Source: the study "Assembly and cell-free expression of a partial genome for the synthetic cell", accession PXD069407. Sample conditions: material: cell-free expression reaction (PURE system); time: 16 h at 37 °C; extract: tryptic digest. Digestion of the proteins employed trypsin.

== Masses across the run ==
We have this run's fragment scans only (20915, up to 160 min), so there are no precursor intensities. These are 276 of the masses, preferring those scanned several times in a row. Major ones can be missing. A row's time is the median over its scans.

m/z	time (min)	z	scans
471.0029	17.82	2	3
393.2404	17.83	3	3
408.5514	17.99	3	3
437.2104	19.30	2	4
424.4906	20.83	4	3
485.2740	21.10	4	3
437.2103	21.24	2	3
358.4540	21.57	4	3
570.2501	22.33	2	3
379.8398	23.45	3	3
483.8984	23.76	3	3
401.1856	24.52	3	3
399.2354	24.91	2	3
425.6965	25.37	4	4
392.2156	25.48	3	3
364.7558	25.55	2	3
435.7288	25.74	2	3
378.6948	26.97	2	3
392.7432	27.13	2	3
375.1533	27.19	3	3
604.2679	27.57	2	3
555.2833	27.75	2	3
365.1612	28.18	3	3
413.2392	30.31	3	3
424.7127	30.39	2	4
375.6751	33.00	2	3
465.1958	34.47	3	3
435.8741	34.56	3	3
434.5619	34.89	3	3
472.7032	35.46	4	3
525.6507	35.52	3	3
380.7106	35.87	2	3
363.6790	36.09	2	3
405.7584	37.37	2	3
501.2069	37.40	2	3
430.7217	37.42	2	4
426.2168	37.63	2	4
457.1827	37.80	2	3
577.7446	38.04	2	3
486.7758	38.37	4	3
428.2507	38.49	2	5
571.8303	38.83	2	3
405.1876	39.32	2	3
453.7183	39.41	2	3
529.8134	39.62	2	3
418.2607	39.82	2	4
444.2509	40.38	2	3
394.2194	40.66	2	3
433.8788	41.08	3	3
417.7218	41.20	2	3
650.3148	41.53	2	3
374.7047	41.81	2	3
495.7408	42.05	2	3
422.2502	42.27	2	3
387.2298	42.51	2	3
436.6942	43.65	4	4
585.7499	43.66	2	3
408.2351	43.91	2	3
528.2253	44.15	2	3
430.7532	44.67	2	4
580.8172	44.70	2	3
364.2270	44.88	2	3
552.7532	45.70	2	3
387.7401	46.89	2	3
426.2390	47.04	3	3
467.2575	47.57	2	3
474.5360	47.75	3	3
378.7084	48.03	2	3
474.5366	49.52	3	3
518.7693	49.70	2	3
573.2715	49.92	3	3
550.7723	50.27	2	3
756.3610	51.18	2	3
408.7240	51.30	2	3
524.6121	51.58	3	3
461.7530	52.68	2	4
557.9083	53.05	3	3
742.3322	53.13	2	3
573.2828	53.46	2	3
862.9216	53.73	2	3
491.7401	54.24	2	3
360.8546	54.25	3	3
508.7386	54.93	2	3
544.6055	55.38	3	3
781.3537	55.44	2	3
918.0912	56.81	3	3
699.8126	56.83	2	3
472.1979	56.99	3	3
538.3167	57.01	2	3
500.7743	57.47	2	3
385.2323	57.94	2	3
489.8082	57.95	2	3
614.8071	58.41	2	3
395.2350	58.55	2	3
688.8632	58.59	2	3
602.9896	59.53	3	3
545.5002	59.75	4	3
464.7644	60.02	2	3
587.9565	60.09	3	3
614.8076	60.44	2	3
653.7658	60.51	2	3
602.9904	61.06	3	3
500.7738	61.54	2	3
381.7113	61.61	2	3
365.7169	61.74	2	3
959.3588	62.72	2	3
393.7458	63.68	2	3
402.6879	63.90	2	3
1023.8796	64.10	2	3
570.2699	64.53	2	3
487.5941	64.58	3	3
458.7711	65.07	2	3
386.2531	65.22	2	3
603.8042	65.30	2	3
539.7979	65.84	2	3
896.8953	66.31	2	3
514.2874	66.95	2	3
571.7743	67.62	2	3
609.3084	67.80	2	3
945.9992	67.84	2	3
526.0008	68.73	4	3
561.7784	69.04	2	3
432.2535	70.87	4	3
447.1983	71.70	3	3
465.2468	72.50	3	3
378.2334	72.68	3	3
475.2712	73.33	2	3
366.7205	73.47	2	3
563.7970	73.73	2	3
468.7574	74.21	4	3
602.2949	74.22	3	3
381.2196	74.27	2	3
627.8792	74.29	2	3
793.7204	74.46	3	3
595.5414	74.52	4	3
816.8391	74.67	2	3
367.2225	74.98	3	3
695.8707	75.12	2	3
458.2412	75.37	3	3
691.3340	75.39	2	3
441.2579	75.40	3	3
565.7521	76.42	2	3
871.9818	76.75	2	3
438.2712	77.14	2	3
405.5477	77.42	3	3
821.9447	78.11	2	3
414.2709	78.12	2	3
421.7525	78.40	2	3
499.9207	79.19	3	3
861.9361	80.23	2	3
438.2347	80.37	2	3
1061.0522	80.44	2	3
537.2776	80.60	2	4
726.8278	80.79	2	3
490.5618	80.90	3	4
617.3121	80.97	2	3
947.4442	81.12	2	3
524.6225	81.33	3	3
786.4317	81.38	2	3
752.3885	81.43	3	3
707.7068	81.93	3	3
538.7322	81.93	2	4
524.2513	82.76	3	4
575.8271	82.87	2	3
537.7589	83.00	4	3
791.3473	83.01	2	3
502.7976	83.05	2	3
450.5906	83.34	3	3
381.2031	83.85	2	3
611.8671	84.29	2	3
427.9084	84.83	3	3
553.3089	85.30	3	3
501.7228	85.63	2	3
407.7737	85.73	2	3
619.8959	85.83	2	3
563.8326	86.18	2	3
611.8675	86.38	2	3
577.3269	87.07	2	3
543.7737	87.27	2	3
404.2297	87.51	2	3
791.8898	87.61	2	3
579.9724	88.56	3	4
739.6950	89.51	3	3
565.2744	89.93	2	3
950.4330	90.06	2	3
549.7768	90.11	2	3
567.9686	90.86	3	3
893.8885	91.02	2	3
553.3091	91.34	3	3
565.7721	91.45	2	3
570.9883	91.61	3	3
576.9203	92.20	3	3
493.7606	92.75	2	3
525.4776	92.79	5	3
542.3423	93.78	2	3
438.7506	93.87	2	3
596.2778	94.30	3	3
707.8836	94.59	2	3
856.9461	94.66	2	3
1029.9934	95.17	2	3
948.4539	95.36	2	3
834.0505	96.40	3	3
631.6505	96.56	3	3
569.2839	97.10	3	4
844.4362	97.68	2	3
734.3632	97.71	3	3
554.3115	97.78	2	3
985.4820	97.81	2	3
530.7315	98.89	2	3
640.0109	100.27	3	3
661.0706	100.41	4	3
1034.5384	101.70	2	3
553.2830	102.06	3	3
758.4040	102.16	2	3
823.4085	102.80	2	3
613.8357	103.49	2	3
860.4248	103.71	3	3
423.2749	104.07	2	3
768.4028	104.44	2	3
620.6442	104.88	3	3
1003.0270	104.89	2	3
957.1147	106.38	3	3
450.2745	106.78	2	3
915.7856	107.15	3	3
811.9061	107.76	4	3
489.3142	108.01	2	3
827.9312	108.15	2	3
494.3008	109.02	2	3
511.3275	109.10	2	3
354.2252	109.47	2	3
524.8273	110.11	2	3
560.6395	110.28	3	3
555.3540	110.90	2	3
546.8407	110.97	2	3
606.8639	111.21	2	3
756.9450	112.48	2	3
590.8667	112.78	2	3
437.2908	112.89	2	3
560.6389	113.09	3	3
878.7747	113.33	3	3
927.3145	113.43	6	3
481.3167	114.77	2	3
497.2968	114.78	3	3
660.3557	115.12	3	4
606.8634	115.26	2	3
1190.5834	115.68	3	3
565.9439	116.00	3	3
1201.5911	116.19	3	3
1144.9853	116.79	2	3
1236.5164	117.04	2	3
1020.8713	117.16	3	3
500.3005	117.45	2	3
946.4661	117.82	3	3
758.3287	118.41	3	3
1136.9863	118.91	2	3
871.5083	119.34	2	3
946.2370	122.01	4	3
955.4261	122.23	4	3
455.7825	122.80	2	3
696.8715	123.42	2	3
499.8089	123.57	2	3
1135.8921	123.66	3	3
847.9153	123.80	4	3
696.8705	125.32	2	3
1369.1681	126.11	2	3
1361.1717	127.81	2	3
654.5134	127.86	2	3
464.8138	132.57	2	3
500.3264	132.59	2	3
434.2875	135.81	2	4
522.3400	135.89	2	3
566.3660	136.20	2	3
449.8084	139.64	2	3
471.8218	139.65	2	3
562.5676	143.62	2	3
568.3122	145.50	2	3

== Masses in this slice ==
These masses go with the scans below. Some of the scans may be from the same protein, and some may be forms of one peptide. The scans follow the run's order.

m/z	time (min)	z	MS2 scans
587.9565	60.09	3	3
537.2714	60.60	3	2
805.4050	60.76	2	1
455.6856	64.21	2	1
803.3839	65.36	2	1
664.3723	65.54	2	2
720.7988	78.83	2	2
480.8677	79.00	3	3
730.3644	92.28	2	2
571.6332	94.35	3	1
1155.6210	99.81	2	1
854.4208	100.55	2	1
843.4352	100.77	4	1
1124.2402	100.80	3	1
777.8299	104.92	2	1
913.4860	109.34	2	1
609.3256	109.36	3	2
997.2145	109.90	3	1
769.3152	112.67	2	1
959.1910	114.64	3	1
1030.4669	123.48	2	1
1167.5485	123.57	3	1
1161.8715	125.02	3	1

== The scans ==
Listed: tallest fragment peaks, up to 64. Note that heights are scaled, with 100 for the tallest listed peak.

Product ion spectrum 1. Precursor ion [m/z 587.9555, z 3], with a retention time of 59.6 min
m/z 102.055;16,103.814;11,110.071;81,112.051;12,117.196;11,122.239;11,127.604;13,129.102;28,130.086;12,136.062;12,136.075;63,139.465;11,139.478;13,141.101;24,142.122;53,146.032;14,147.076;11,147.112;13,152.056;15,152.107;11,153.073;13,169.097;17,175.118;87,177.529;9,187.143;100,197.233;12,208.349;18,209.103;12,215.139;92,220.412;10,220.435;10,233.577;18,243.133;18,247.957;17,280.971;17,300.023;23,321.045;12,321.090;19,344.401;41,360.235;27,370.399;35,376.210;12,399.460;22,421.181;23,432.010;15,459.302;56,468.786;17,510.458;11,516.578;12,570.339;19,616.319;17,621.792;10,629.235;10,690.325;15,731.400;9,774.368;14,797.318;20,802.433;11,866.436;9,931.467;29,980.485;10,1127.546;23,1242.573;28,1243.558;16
Labelled peaks: 175.118: y1, 360.235: y3, 459.302: y4, 376.210: y6++, 866.436: y7, 980.485: y8, 1127.546: y9, 1242.573: y10, 621.792: y10++, 690.325: y11++, 774.368: y13++, 516.578: y13+++, 215.139: b2, 570.339: y5-H2O, 187.143: a2, 141.101: internal-PA-CO, 169.097: internal-PA, 209.103: internal-AH, 421.181: internal-PAHD, 102.055: E immonium, 110.071: H immonium, 136.075: Y immonium
Putative IDs: {"ITPAHDFNDYEVGKR": "99%"}
Protein: Valine--tRNA ligase (valS, P07118, Escherichia coli)

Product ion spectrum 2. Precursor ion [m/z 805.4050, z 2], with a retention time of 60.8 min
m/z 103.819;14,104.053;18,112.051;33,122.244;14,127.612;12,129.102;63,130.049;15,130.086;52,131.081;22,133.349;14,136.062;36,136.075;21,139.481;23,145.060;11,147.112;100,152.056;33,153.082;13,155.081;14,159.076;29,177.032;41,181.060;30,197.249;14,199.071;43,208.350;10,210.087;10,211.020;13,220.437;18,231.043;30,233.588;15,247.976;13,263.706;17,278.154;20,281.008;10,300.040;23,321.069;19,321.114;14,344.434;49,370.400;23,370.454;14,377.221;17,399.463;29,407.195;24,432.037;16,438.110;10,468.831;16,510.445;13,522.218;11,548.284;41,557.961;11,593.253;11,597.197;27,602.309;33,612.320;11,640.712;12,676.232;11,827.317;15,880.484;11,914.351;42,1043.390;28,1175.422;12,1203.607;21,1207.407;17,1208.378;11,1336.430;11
Labelled peaks: 147.112: y1, 407.195: y3, 522.218: y4, 593.253: y5, 880.484: b8, 1203.607: b11, 602.309: b11++, 129.102: y1-H2O, 130.086: y1-NH3, 104.053: M immonium
Putative IDs: {"RIPIVGDEHADMEK": "90%"}
Protein: Valine--tRNA ligase (valS, P07118, Escherichia coli)

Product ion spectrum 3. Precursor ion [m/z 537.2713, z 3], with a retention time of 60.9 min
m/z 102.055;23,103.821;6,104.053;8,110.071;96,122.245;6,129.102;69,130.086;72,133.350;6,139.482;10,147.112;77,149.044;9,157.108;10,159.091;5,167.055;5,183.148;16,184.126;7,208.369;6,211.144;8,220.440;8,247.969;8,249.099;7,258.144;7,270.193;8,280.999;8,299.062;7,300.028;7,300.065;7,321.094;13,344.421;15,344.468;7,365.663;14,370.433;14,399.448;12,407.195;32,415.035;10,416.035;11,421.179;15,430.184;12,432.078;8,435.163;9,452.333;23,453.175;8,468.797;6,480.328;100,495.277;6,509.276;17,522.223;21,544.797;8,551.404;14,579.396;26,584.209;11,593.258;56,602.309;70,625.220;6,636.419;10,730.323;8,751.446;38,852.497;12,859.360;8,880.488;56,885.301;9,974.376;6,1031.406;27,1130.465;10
Same neutral mass as scan 2, in a different charge state and at about the same time. Shared peaks include that scan's b8, b11++, y1, y3, y4 and y5.
Labelled peaks: 147.112: y1, 407.195: y3, 522.223: y4, 593.258: y5, 730.323: y6, 365.663: y6++, 859.360: y7, 430.184: y7++, 1031.406: y9, 1130.465: y10, 270.193: b2, 184.126: b3++, 480.328: b4, 579.396: b5, 636.419: b6, 751.446: b7, 880.488: b8, 509.276: b9++, 544.797: b10++, 602.309: b11++, 129.102: y1-H2O, 130.086: y1-NH3, 258.144: y2-H2O, 421.179: y7-H2O++, 452.333: a4, 551.404: a5, 852.497: a8, 183.148: internal-IP-CO, 211.144: internal-IP, 453.175: internal-DEHA, 102.055: E immonium, 104.053: M immonium, 110.071: H immonium
Putative IDs: {"RIPIVGDEHADMEK": "99%"}
Protein: Valine--tRNA ligase (valS, P07118, Escherichia coli)

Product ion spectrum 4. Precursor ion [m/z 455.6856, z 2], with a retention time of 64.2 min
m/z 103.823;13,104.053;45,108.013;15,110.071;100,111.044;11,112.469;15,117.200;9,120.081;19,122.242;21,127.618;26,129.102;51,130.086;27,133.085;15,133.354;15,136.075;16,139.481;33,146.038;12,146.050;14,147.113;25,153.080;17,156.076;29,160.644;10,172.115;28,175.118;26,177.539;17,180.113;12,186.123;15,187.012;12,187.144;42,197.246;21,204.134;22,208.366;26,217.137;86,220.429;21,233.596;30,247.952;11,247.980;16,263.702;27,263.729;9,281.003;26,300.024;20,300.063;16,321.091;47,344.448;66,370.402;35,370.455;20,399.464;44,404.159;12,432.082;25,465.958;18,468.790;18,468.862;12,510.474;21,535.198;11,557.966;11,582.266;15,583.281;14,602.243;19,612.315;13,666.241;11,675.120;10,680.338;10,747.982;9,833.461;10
Labelled peaks: 156.076: y1, 404.159: y3, 535.198: y4, 666.241: y5, 602.243: y5-CH4SO, 217.137: a2, 104.053: M immonium, 110.071: H immonium
Putative IDs: {"MIMMTM(ox)H": "65%", "none of these": "35%"}
Protein: Valine--tRNA ligase (valS, P07118, Escherichia coli), if the peptide is right

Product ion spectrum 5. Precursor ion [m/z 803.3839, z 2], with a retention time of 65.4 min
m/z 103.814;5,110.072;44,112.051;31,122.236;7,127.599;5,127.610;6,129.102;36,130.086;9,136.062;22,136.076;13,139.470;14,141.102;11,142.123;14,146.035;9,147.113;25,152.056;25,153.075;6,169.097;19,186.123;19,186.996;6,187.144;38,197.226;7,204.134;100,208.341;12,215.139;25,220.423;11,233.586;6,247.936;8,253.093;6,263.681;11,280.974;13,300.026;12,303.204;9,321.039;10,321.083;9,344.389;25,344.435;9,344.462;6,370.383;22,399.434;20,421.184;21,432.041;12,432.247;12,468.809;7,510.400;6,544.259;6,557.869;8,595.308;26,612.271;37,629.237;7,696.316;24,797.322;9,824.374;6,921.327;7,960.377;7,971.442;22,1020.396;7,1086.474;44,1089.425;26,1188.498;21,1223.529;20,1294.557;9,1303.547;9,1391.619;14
Compared with scan 1, the neutral mass is about 156.09 Da lighter. Recurring here: that scan's b2. Moved by the same mass, divided by the ion's charge: scan 1's y4 to 303.204 (y3 here), y9 to 971.442 (y8 here), y10 to 1086.474 (y9 here), y11++ to 612.271 (y10++ here), y13++ to 696.316 (y12++ here).
Labelled peaks: 147.113: y1, 204.134: y2, 303.204: y3, 432.247: y4, 595.308: y5, 824.374: y7, 971.442: y8, 1086.474: y9, 1223.529: y10, 612.271: y10++, 1294.557: y11, 1391.619: y12, 696.316: y12++, 215.139: b2, 1303.547: b11, 129.102: y1-H2O, 130.086: y1-NH3, 186.123: y2-H2O, 187.144: a2, 141.102: internal-PA-CO, 169.097: internal-PA, 253.093: internal-HD, 421.184: internal-PAHD, 110.072: H immonium, 136.076: Y immonium
Putative IDs: {"ITPAHDFNDYEVGK": "99%"}
Protein: Valine--tRNA ligase (valS, P07118, Escherichia coli)

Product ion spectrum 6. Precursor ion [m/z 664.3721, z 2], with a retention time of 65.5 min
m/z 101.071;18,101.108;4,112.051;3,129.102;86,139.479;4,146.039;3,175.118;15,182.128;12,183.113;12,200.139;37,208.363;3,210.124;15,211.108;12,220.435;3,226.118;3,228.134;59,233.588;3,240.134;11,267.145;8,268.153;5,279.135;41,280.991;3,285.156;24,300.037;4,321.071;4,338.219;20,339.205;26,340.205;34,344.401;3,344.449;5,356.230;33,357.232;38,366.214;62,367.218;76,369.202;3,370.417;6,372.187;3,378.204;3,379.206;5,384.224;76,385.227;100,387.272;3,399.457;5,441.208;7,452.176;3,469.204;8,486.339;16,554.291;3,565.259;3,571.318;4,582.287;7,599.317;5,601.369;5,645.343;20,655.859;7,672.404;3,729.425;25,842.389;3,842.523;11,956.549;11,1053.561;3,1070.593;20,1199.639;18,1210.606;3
Labelled peaks: 175.118: y1, 387.272: y3, 486.339: y4, 601.369: y5, 672.404: y6, 729.425: y7, 956.549: y9, 1070.593: y10, 1199.639: y11, 372.187: b3, 599.317: b5, 842.389: b8, 1053.561: y10-NH3, 240.134: b2-H2O, 469.204: b4-NH3, 582.287: b5-NH3, 101.108: a1, 571.318: a5, 655.859: precursor-NH3++
Putative IDs: {"KENNLGADVVLR": "99%"}
Protein: Valine--tRNA ligase (valS, P07118, Escherichia coli)

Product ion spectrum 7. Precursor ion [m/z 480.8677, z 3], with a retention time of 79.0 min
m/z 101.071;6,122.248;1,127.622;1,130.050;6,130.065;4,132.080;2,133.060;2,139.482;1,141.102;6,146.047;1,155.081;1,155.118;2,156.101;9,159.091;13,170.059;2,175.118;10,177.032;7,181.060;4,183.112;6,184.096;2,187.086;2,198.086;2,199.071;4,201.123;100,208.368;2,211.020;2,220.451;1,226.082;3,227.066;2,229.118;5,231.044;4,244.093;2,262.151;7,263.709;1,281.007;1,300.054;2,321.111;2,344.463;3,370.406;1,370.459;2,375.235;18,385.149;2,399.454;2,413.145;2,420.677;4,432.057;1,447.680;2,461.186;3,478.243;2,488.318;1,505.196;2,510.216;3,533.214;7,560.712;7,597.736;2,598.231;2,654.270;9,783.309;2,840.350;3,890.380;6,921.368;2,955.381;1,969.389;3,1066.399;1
Labelled peaks: 175.118: y1, 262.151: y2, 375.235: y3, 783.309: y4, 969.389: y5, 229.118: b2, 1066.399: y6-H2O, 597.736: y7-H2O++, 598.231: y7-NH3++, 654.270: y8-H2O++, 201.123: a2, 244.093: internal-QD, 101.071: Q immonium, 159.091: W immonium
Putative IDs: {"DIQDWC(gsh)ISR": "90%"}
Protein: Valine--tRNA ligase (valS, P07118, Escherichia coli)

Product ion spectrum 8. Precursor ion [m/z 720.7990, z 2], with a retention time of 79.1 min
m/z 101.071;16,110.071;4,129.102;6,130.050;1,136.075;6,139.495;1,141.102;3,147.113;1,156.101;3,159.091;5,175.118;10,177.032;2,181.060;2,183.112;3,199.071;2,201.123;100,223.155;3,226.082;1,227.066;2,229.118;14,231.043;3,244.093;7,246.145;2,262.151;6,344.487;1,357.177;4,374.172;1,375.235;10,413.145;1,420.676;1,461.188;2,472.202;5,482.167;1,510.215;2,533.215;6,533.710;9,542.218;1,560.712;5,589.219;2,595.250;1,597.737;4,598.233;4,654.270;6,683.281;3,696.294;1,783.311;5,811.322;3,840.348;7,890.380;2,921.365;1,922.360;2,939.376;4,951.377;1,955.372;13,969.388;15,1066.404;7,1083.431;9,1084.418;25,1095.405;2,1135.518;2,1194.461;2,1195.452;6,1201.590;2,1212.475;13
Same neutral mass as scan 7, at another charge and at about the same time. The peaks in common include that scan's b2, y1, y2, y3, y4 and y5.
Labelled peaks: 175.118: y1, 262.151: y2, 375.235: y3, 783.311: y4, 969.388: y5, 1084.418: y6, 1212.475: y7, 229.118: b2, 357.177: b3, 472.202: b4, 951.377: y5-H2O, 1066.404: y6-H2O, 533.710: y6-H2O++, 1194.461: y7-H2O, 1195.452: y7-NH3, 597.737: y7-H2O++, 598.233: y7-NH3++, 201.123: a2, 244.093: internal-QD, 101.071: Q immonium, 159.091: W immonium
Putative IDs: {"DIQDWC(gsh)ISR": "90%"}
Protein: Valine--tRNA ligase (valS, P07118, Escherichia coli)

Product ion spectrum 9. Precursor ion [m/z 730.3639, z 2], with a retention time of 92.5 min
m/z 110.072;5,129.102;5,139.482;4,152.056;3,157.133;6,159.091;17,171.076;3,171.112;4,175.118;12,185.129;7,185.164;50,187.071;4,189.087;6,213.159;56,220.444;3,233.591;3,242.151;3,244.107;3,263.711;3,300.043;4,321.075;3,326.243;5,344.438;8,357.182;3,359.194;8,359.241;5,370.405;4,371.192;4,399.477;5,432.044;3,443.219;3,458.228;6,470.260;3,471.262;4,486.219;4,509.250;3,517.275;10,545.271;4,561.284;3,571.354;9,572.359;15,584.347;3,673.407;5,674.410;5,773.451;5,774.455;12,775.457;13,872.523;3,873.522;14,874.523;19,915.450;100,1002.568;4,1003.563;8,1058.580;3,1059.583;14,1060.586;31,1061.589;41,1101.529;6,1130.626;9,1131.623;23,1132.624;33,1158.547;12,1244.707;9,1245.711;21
Labelled peaks: 175.118: y1, 359.241: y3, 915.450: y8, 458.228: y8++, 1101.529: y9, 1158.547: y10, 189.087: b2, 359.194: b4, 545.271: b5, 171.076: b2-H2O, 517.275: a5, 159.091: W immonium
Putative IDs: {"STLGWPENTDALR": "99%"}
Protein: Valine--tRNA ligase (valS, P07118, Escherichia coli)

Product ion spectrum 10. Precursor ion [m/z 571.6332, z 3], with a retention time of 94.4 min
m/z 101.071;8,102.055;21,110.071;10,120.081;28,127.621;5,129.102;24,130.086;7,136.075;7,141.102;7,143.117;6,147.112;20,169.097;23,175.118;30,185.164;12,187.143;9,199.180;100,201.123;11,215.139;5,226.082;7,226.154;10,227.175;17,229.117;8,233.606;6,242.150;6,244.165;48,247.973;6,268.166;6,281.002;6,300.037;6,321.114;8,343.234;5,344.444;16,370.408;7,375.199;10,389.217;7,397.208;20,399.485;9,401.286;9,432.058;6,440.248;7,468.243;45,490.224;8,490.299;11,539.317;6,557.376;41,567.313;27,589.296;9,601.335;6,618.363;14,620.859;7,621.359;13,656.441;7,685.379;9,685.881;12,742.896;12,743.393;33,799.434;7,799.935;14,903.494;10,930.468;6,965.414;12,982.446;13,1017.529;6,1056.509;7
Labelled peaks: 147.112: y1, 244.165: y2, 343.234: y3, 490.299: y4, 618.363: y5, 903.494: y8, 1017.529: y9, 169.097: b2, 268.166: b3, 397.208: b4, 468.243: b5, 567.313: b6, 982.446: b10, 129.102: y1-H2O, 130.086: y1-NH3, 226.154: y2-H2O, 601.335: y5-NH3, 965.414: b10-NH3, 141.102: a2, 440.248: a5, 539.317: a6, 375.199: internal-QFV, 389.217: internal-IQF, 101.071: Q immonium, 102.055: E immonium, 120.081: F immonium
Putative IDs: {"PAVEAVENGDIQFVPK": "99%"}
Protein: Valine--tRNA ligase (valS, P07118, Escherichia coli)

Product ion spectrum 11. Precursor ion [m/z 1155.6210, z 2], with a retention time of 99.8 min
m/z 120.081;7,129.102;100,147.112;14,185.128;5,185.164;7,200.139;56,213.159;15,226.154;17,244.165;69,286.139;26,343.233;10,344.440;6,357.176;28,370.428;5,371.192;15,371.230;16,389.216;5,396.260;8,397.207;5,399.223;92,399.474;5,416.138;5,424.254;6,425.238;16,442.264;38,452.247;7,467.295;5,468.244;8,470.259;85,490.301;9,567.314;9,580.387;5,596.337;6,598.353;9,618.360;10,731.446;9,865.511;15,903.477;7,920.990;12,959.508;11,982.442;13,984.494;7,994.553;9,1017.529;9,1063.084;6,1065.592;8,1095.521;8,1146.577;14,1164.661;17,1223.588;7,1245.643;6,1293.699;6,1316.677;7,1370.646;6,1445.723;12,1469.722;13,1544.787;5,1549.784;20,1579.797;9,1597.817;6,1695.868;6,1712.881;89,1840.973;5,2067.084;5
Compared with scan 10, this peptide measures about 597.35 Da heavier. Shared peaks include that scan's y1, y2, y3, y4, y5 and y9. Shifted by that mass: that scan's b3 to 865.511 (b9 here), b4 to 994.553 (b10 here), b5 to 1065.592 (b11 here), b6 to 1164.661 (b12 here), b10 to 1579.797 (b16 here).
Labelled peaks: 147.112: y1, 244.165: y2, 343.233: y3, 490.301: y4, 618.360: y5, 731.446: y6, 1017.529: y9, 1146.577: y10, 1245.643: y11, 1316.677: y12, 1445.723: y13, 1544.787: y14, 1712.881: y16, 1840.973: y17, 920.990: y17++, 286.139: b3, 399.223: b4, 470.259: b5, 598.353: b6, 865.511: b9, 994.553: b10, 1065.592: b11, 1164.661: b12, 1293.699: b13, 1579.797: b16, 2067.084: b20, 129.102: y1-H2O, 226.154: y2-H2O, 1597.817: y15-H2O, 1695.868: y16-NH3, 452.247: b5-H2O, 371.230: a4, 442.264: a5, 185.128: internal-LA, 185.164: internal-VL-CO, 200.139: internal-AK, 213.159: internal-VL, 357.176: internal-DIQ, 371.192: internal-AVEA, 389.216: internal-IQF, 396.260: internal-KPAV, 397.207: internal-PAVE, 416.138: internal-ENGD, 468.244: internal-PAVEA, 567.314: internal-PAVEAV, 120.081: F immonium
Putative IDs: {"ADVLAKPAVEAVENGDIQFVPK": "99%"}
Protein: Valine--tRNA ligase (valS, P07118, Escherichia coli)

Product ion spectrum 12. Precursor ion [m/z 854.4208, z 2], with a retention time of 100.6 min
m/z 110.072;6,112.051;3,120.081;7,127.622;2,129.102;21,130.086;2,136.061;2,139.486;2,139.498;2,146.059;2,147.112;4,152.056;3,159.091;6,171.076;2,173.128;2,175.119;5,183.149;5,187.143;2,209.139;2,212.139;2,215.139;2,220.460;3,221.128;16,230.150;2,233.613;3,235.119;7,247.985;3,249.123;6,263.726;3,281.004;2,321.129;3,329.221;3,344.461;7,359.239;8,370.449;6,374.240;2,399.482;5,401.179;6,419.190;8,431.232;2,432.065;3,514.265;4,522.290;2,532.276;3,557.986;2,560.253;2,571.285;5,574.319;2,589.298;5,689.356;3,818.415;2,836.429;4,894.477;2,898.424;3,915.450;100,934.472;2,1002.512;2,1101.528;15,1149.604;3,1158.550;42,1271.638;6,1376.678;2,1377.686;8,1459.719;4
Against scan 9, the neutral mass is about 248.11 Da heavier. Shared peaks include scan 9's y1, y3, y8, y9 and y10.
Labelled peaks: 175.119: y1, 359.239: y3, 689.356: y6, 915.450: y8, 1101.528: y9, 1158.550: y10, 1271.638: y11, 1459.719: y13, 249.123: b2, 898.424: y8-NH3, 419.190: b4-H2O, 532.276: b5-H2O, 589.298: b6-H2O, 221.128: a2, 187.143: internal-TL-CO, 215.139: internal-TL, 120.081: F immonium, 159.091: W immonium
Putative IDs: {"TFSTLGWPENTDALR": "99%"}
Protein: Valine--tRNA ligase (valS, P07118, Escherichia coli)

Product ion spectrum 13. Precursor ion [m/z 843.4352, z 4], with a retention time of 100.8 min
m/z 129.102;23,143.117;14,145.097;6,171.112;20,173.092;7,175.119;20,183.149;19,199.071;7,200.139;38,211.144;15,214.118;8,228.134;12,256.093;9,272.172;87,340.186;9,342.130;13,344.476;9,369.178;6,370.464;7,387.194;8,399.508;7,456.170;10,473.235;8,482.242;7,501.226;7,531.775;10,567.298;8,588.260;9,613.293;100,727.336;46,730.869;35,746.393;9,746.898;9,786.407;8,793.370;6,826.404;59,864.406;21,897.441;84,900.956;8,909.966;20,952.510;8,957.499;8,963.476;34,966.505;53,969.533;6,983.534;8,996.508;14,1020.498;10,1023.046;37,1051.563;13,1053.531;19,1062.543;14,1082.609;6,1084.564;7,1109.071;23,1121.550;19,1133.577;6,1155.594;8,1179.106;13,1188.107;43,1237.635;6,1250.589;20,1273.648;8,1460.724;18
Labelled peaks: 175.119: y1, 272.172: y2, 387.194: y3, 613.293: y5, 727.336: y6, 826.404: y7, 897.441: y8, 996.508: y9, 1053.531: y10, 173.092: b2, 473.235: b5, 588.260: b6, 864.406: b8, 963.476: b9, 482.242: b9++, 1062.543: b10, 531.775: b10++, 1133.577: b11, 567.298: b11++, 746.393: b14++, 909.966: b17++, 966.505: b18++, 1023.046: b19++, 1051.563: b20++, 1109.071: b21++, 1188.107: b23++, 1237.635: b24++, 786.407: b15-NH3++, 900.956: b17-H2O++, 957.499: b18-H2O++, 1179.106: b23-H2O++, 145.097: a2, 143.117: internal-VA-CO, 171.112: internal-VA, 214.118: internal-VN, 228.134: internal-GVA, 342.130: internal-PED, 456.170: internal-NPED, 746.898: b14++ M+1
Putative IDs: {"TADGKDYLVVATTRPETLLGDTGVAVNPEDPR": "99%"}
Protein: Valine--tRNA ligase (valS, P07118, Escherichia coli)

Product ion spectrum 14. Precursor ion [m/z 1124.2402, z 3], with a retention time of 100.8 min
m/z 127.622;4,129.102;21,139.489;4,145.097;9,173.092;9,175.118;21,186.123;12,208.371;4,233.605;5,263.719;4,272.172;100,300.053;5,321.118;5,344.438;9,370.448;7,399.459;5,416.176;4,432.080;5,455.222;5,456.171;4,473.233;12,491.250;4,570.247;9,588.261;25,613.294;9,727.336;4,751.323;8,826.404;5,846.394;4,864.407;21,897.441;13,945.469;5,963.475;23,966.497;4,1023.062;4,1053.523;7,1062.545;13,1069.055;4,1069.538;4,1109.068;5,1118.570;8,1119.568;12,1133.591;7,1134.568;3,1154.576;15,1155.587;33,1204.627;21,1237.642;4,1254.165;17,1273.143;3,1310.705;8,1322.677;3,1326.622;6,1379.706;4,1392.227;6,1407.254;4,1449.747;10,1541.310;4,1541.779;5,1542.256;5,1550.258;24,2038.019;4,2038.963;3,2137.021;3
The same neutral mass as scan 13, in a different charge state and at about the same time. Recurring here: scan 13's b24++, y1, y2, y5, y6, y7, y8 and y10.
Labelled peaks: 175.118: y1, 272.172: y2, 613.294: y5, 727.336: y6, 826.404: y7, 897.441: y8, 1053.523: y10, 1154.576: y11, 1326.622: y13, 1069.055: y20++, 1119.568: y21++, 1204.627: y23++, 1254.165: y24++, 1310.705: y25++, 1392.227: y26++, 1449.747: y27++, 173.092: b2, 473.233: b5, 588.261: b6, 751.323: b7, 864.407: b8, 963.475: b9, 1062.545: b10, 1133.591: b11, 966.497: b18++, 1023.062: b19++, 1109.068: b21++, 1237.642: b24++, 1273.143: b25++, 1322.677: b26++, 1379.706: b27++, 1550.258: b30++, 455.222: b5-H2O, 570.247: b6-H2O, 846.394: b8-H2O, 945.469: b9-H2O, 1541.779: b30-NH3++, 145.097: a2, 1118.570: precursor-NH3+++, 186.123: internal-GK, 416.176: internal-DGKD, 456.171: internal-NPED, 491.250: internal-DYLV
Putative IDs: {"TADGKDYLVVATTRPETLLGDTGVAVNPEDPR": "99%"}
Protein: Valine--tRNA ligase (valS, P07118, Escherichia coli)

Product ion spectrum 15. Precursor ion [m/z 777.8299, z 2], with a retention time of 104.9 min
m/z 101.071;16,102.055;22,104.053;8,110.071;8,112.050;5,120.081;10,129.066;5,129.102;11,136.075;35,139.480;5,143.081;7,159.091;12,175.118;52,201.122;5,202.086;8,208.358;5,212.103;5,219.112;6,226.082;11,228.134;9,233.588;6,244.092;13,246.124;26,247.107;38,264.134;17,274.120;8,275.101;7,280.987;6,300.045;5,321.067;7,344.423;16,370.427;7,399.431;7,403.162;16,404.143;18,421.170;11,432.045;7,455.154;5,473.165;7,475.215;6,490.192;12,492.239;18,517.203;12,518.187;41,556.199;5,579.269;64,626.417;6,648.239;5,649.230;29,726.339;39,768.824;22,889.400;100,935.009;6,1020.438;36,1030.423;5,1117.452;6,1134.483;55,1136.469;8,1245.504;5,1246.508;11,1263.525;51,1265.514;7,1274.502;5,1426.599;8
Labelled peaks: 175.118: y1, 492.239: y3, 579.269: y4, 726.339: y5, 889.400: y6, 1020.438: y7, 1134.483: y8, 1263.525: y9, 1426.599: y10, 421.170: b3, 475.215: y3-NH3, 1117.452: y8-NH3, 1245.504: y9-H2O, 1246.508: y9-NH3, 274.120: b2-H2O, 275.101: b2-NH3, 403.162: b3-H2O, 404.143: b3-NH3, 517.203: b4-H2O, 518.187: b4-NH3, 648.239: b5-H2O, 649.230: b5-NH3, 101.071: a1, 264.134: a2, 768.824: precursor-H2O++, 226.082: internal-EN-H2O, 244.092: internal-EN, 102.055: E immonium, 104.053: M immonium, 120.081: F immonium, 136.075: Y immonium, 159.091: W immonium
Putative IDs: {"QYENMYFSWMR": "99%"}
Protein: Valine--tRNA ligase (valS, P07118, Escherichia coli)

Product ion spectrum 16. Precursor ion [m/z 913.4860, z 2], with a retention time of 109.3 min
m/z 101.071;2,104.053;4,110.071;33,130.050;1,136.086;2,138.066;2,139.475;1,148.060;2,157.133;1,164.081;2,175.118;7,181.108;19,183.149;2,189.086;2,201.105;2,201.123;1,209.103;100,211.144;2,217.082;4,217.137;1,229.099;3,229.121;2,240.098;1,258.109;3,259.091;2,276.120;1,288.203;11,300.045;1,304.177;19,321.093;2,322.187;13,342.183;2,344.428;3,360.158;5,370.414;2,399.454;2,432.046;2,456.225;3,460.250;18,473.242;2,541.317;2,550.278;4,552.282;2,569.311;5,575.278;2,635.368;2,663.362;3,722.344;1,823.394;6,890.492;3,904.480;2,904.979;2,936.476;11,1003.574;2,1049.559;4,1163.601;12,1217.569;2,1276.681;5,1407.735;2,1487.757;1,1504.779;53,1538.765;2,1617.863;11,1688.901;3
Labelled peaks: 175.118: y1, 288.203: y2, 460.250: y4, 575.278: y5, 722.344: y6, 823.394: y7, 936.476: y8, 1049.559: y9, 1163.601: y10, 1276.681: y11, 1407.735: y12, 1504.779: y13, 1617.863: y14, 1688.901: y15, 209.103: b2, 322.187: b3, 550.278: b5, 663.362: b6, 890.492: b8, 1003.574: b9, 1538.765: b14, 1487.757: y13-NH3, 304.177: b3-H2O, 181.108: a2, 635.368: a6, 904.480: precursor-H2O++, 904.979: precursor-NH3++, 183.149: internal-LP-CO, 201.105: internal-PM-CO, 211.144: internal-LP, 229.099: internal-PM, 342.183: internal-LPM, 456.225: internal-PMIN, 569.311: internal-PMINI, 104.053: M immonium, 110.071: H immonium
Putative IDs: {"HALPMINILTFDGDIR": "99%"}
Protein: Valine--tRNA ligase (valS, P07118, Escherichia coli)

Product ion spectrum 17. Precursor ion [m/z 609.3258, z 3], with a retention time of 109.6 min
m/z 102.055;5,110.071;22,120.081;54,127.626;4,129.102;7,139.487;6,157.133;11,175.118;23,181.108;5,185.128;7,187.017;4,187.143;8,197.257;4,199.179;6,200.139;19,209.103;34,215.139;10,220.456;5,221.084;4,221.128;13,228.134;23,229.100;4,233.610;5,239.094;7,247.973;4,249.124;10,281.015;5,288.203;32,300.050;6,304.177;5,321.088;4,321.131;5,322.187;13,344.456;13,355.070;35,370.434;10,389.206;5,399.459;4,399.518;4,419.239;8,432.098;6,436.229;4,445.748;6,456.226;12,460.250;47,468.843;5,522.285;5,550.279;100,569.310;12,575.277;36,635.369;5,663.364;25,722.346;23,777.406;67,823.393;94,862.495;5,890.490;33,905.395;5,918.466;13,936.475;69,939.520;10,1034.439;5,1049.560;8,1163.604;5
Same neutral mass as scan 16, at another charge and at about the same time. The peaks in common include that scan's y2, y4, y5, y6, y7, y8, y9 and y10.
Labelled peaks: 175.118: y1, 288.203: y2, 460.250: y4, 575.277: y5, 722.346: y6, 823.393: y7, 936.475: y8, 1049.560: y9, 1163.604: y10, 209.103: b2, 322.187: b3, 419.239: b4, 550.279: b5, 663.364: b6, 777.406: b7, 389.206: b7++, 890.490: b8, 445.748: b8++, 918.466: y8-H2O, 304.177: b3-H2O, 181.108: a2, 522.285: a5, 635.369: a6, 862.495: a8, 157.133: internal-AL-CO, 185.128: internal-AL, 187.143: internal-LT-CO, 200.139: internal-IN-CO, 215.139: internal-LT, 221.128: internal-TF-CO, 228.134: internal-IN, 229.100: internal-PM, 249.124: internal-TF, 456.226: internal-PMIN, 569.310: internal-PMINI, 110.071: H immonium, 120.081: F immonium
Putative IDs: {"HALPMINILTFDGDIR": "99%"}
Protein: Valine--tRNA ligase (valS, P07118, Escherichia coli)

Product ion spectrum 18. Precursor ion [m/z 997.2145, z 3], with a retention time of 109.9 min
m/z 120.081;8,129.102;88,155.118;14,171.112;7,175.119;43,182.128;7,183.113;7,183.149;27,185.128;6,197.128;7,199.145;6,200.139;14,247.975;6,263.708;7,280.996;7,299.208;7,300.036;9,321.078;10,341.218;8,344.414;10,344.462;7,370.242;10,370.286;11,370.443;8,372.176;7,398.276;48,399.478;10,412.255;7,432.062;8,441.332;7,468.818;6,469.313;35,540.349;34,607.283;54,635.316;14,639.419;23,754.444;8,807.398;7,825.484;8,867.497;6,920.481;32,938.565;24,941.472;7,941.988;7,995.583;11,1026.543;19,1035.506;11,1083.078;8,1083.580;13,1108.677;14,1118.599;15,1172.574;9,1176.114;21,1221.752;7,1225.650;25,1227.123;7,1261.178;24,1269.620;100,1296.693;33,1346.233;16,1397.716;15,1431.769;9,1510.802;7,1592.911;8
Labelled peaks: 175.119: y1, 607.283: y5, 807.398: y7, 920.481: y8, 1035.506: y9, 1172.574: y10, 1269.620: y11, 635.316: y11++, 1397.716: y12, 1510.802: y13, 1026.543: y18++, 1083.078: y19++, 1118.599: y20++, 1176.114: y21++, 1225.650: y22++, 1261.178: y23++, 1296.693: y24++, 1346.233: y25++, 200.139: b2, 299.208: b3, 398.276: b4, 469.313: b5, 540.349: b6, 639.419: b7, 754.444: b8, 825.484: b9, 938.565: b10, 995.583: b11, 1108.677: b12, 1221.752: b13, 1592.911: b16, 182.128: b2-H2O, 183.113: b2-NH3, 171.112: internal-AV, 185.128: internal-AL, 197.128: internal-VP, 199.145: internal-VV, 341.218: internal-AVVA, 372.176: internal-LEE, 1083.580: y19++ M+1
Putative IDs: {"KAVVAAVDALGLLEEIKPHDLTVPYGDR": "99%"}
Protein: Valine--tRNA ligase (valS, P07118, Escherichia coli)

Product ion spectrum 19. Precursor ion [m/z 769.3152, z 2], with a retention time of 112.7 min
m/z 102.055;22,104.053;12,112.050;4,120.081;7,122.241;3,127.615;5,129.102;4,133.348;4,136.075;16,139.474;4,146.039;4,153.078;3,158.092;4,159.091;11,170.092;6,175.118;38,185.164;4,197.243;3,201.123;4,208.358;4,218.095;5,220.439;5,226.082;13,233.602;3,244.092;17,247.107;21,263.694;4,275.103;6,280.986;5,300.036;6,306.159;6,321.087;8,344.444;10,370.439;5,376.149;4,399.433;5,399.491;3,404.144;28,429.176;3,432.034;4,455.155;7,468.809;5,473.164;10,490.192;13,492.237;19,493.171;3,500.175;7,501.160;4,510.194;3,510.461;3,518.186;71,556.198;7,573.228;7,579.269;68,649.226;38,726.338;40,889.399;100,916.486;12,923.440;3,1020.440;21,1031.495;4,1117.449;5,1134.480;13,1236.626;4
Against scan 15, this peptide measures about 17.03 Da lighter. The peaks in common include scan 15's y1, y3, y4, y5, y6, y7 and y8. Shifted by that mass: that scan's b3 to 404.144.
Labelled peaks: 175.118: y1, 306.159: y2, 492.237: y3, 579.269: y4, 726.338: y5, 889.399: y6, 1020.440: y7, 1134.480: y8, 275.103: b2, 404.144: b3, 518.186: b4, 649.226: b5, 158.092: y1-NH3, 1117.449: y8-NH3, 500.175: b4-H2O, 501.160: b4-NH3, 247.107: a2, 376.149: a3, 490.192: a4, 226.082: internal-EN-H2O, 244.092: internal-EN, 102.055: E immonium, 104.053: M immonium, 120.081: F immonium, 136.075: Y immonium, 159.091: W immonium
Putative IDs: {"(pyro)-QYENMYFSWMR": "99%"}
Protein: Valine--tRNA ligase (valS, P07118, Escherichia coli)

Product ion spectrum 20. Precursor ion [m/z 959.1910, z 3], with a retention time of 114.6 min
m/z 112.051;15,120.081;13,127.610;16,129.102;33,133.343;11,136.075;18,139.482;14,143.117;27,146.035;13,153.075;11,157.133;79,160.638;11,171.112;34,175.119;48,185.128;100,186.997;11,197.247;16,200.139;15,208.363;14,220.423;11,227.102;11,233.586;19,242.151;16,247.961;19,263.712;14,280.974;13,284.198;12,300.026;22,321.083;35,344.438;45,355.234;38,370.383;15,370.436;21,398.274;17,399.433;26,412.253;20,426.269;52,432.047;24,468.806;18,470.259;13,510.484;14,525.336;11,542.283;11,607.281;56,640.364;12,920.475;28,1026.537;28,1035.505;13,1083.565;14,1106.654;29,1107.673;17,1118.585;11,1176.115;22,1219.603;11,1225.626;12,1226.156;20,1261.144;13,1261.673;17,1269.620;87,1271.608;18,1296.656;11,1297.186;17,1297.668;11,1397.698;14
Labelled peaks: nothing assigned
Putative IDs: no confident match

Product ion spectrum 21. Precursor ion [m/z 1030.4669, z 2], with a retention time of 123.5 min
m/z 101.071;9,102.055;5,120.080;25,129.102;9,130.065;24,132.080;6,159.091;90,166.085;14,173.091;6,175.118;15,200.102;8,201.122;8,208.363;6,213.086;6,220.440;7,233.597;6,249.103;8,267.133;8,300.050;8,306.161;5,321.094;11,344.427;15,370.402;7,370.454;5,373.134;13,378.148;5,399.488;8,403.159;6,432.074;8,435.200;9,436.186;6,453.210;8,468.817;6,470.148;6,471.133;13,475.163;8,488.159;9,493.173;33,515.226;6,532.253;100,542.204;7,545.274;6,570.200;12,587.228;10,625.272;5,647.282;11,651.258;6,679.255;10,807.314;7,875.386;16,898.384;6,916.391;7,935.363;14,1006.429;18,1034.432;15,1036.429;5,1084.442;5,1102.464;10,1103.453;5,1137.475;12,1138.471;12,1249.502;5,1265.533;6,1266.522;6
Labelled peaks: 166.085: y1, 267.133: y2, 453.210: y3, 373.134: b3, 488.159: b4, 587.228: b5, 916.391: b8, 1102.464: b9, 435.200: y3-H2O, 470.148: b4-H2O, 471.133: b4-NH3, 570.200: b5-NH3, 898.384: b8-H2O, 1084.442: b9-H2O, 101.071: a1, 403.159: internal-DTW, 102.055: E immonium, 120.080: F immonium, 159.091: W immonium
Putative IDs: {"QDEDVLDTWFSSALWTF": "99%"}
Protein: Valine--tRNA ligase (valS, P07118, Escherichia coli)

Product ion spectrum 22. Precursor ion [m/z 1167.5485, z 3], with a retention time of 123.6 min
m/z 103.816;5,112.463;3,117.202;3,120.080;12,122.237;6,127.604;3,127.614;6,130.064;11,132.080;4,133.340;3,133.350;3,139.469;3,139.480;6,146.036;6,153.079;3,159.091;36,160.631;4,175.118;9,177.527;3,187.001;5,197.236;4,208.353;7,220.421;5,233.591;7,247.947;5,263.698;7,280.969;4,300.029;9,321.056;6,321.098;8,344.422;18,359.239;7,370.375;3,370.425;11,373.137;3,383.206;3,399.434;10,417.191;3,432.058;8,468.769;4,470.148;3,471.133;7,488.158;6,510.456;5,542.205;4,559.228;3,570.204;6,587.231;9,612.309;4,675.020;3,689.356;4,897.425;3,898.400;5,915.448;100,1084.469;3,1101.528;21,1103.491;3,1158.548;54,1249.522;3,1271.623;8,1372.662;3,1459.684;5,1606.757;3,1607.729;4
Compared with scan 21, this peptide measures about 1440.70 Da heavier. The peaks in common include that scan's b3, b4 and b5. Shifted by that mass: that scan's y1 to 1606.757 (y14 here).
Labelled peaks: 175.118: y1, 359.239: y3, 689.356: y6, 915.448: y8, 1101.528: y9, 1158.548: y10, 1271.623: y11, 1372.662: y12, 1459.684: y13, 1606.757: y14, 373.137: b3, 488.158: b4, 587.231: b5, 1249.522: b10, 1607.729: b14, 897.425: y8-H2O, 470.148: b4-H2O, 471.133: b4-NH3, 570.204: b5-NH3, 1084.469: b9-H2O, 120.080: F immonium, 159.091: W immonium
Putative IDs: {"QDEDVLDTWFSSALWTFSTLGWPENTDALR": "90%"}
Protein: Valine--tRNA ligase (valS, P07118, Escherichia coli)

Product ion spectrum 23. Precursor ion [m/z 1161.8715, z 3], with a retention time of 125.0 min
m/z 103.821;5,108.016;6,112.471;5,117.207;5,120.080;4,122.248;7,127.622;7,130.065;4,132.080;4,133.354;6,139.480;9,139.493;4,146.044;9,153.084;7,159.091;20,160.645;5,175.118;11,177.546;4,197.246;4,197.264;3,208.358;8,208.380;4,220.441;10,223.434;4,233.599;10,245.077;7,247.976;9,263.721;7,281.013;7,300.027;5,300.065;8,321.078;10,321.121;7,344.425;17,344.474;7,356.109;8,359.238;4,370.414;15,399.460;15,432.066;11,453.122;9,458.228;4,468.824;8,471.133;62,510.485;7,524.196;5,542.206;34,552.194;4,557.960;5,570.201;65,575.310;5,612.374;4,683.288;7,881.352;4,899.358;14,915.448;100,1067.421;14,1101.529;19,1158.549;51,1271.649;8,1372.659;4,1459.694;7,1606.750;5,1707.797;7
Against scan 22, the neutral mass is about 17.03 Da lighter. Recurring here: scan 22's y1, y3, y8, y9 and y10. Shifted by that mass: scan 22's b3 to 356.109, b4 to 471.133, b5 to 570.201.
Labelled peaks: 175.118: y1, 359.238: y3, 575.310: y5, 915.448: y8, 458.228: y8++, 1101.529: y9, 1158.549: y10, 356.109: b3, 471.133: b4, 570.201: b5, 683.288: b6, 899.358: b8, 453.122: b4-H2O, 552.194: b5-H2O, 881.352: b8-H2O, 1067.421: b9-H2O, 542.206: a5, 245.077: internal-DE, 120.080: F immonium, 159.091: W immonium
Putative IDs: {"(pyro)-QDEDVLDTWFSSALWTFSTLGWPENTDALR": "90%"}
Protein: Valine--tRNA ligase (valS, P07118, Escherichia coli)

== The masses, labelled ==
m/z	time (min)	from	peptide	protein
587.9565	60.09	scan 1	ITPAHDFNDYEVGKR	valS
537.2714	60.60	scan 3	RIPIVGDEHADMEK	valS
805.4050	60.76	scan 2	RIPIVGDEHADMEK	valS
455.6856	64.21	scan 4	MIMMTM(ox)H (uncertain)	valS, if the peptide is right
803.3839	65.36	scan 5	ITPAHDFNDYEVGK	valS
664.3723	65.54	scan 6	KENNLGADVVLR	valS
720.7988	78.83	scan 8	DIQDWC(gsh)ISR	valS
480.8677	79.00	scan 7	DIQDWC(gsh)ISR	valS
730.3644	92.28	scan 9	STLGWPENTDALR	valS
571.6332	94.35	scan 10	PAVEAVENGDIQFVPK	valS
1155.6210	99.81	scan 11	ADVLAKPAVEAVENGDIQFVPK	valS
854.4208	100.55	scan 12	TFSTLGWPENTDALR	valS
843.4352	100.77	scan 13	TADGKDYLVVATTRPETLLGDTGVAVNPEDPR	valS
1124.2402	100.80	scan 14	TADGKDYLVVATTRPETLLGDTGVAVNPEDPR	valS
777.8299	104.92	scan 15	QYENMYFSWMR	valS
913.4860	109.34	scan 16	HALPMINILTFDGDIR	valS
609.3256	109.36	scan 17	HALPMINILTFDGDIR	valS
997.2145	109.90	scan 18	KAVVAAVDALGLLEEIKPHDLTVPYGDR	valS
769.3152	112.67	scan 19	(pyro)-QYENMYFSWMR	valS
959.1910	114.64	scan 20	unassigned	-
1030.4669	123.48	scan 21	QDEDVLDTWFSSALWTF	valS
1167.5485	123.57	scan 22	QDEDVLDTWFSSALWTFSTLGWPENTDALR	valS
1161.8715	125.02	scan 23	(pyro)-QDEDVLDTWFSSALWTFSTLGWPENTDALR	valS

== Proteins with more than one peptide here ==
- Scans 1, 2, 3, 5, 6, 7, 8, 9, 10, 11, 12, 13, 14, 15, 16, 17, 18, 19, 21, 22 and 23: 15 peptides of Valine--tRNA ligase (valS, P07118, Escherichia coli). These scans cover residues 210-241, 258-271, 278-308, 342-369, 386-427 and 456-497 of its 951 residues. Scan 4 may belong here too.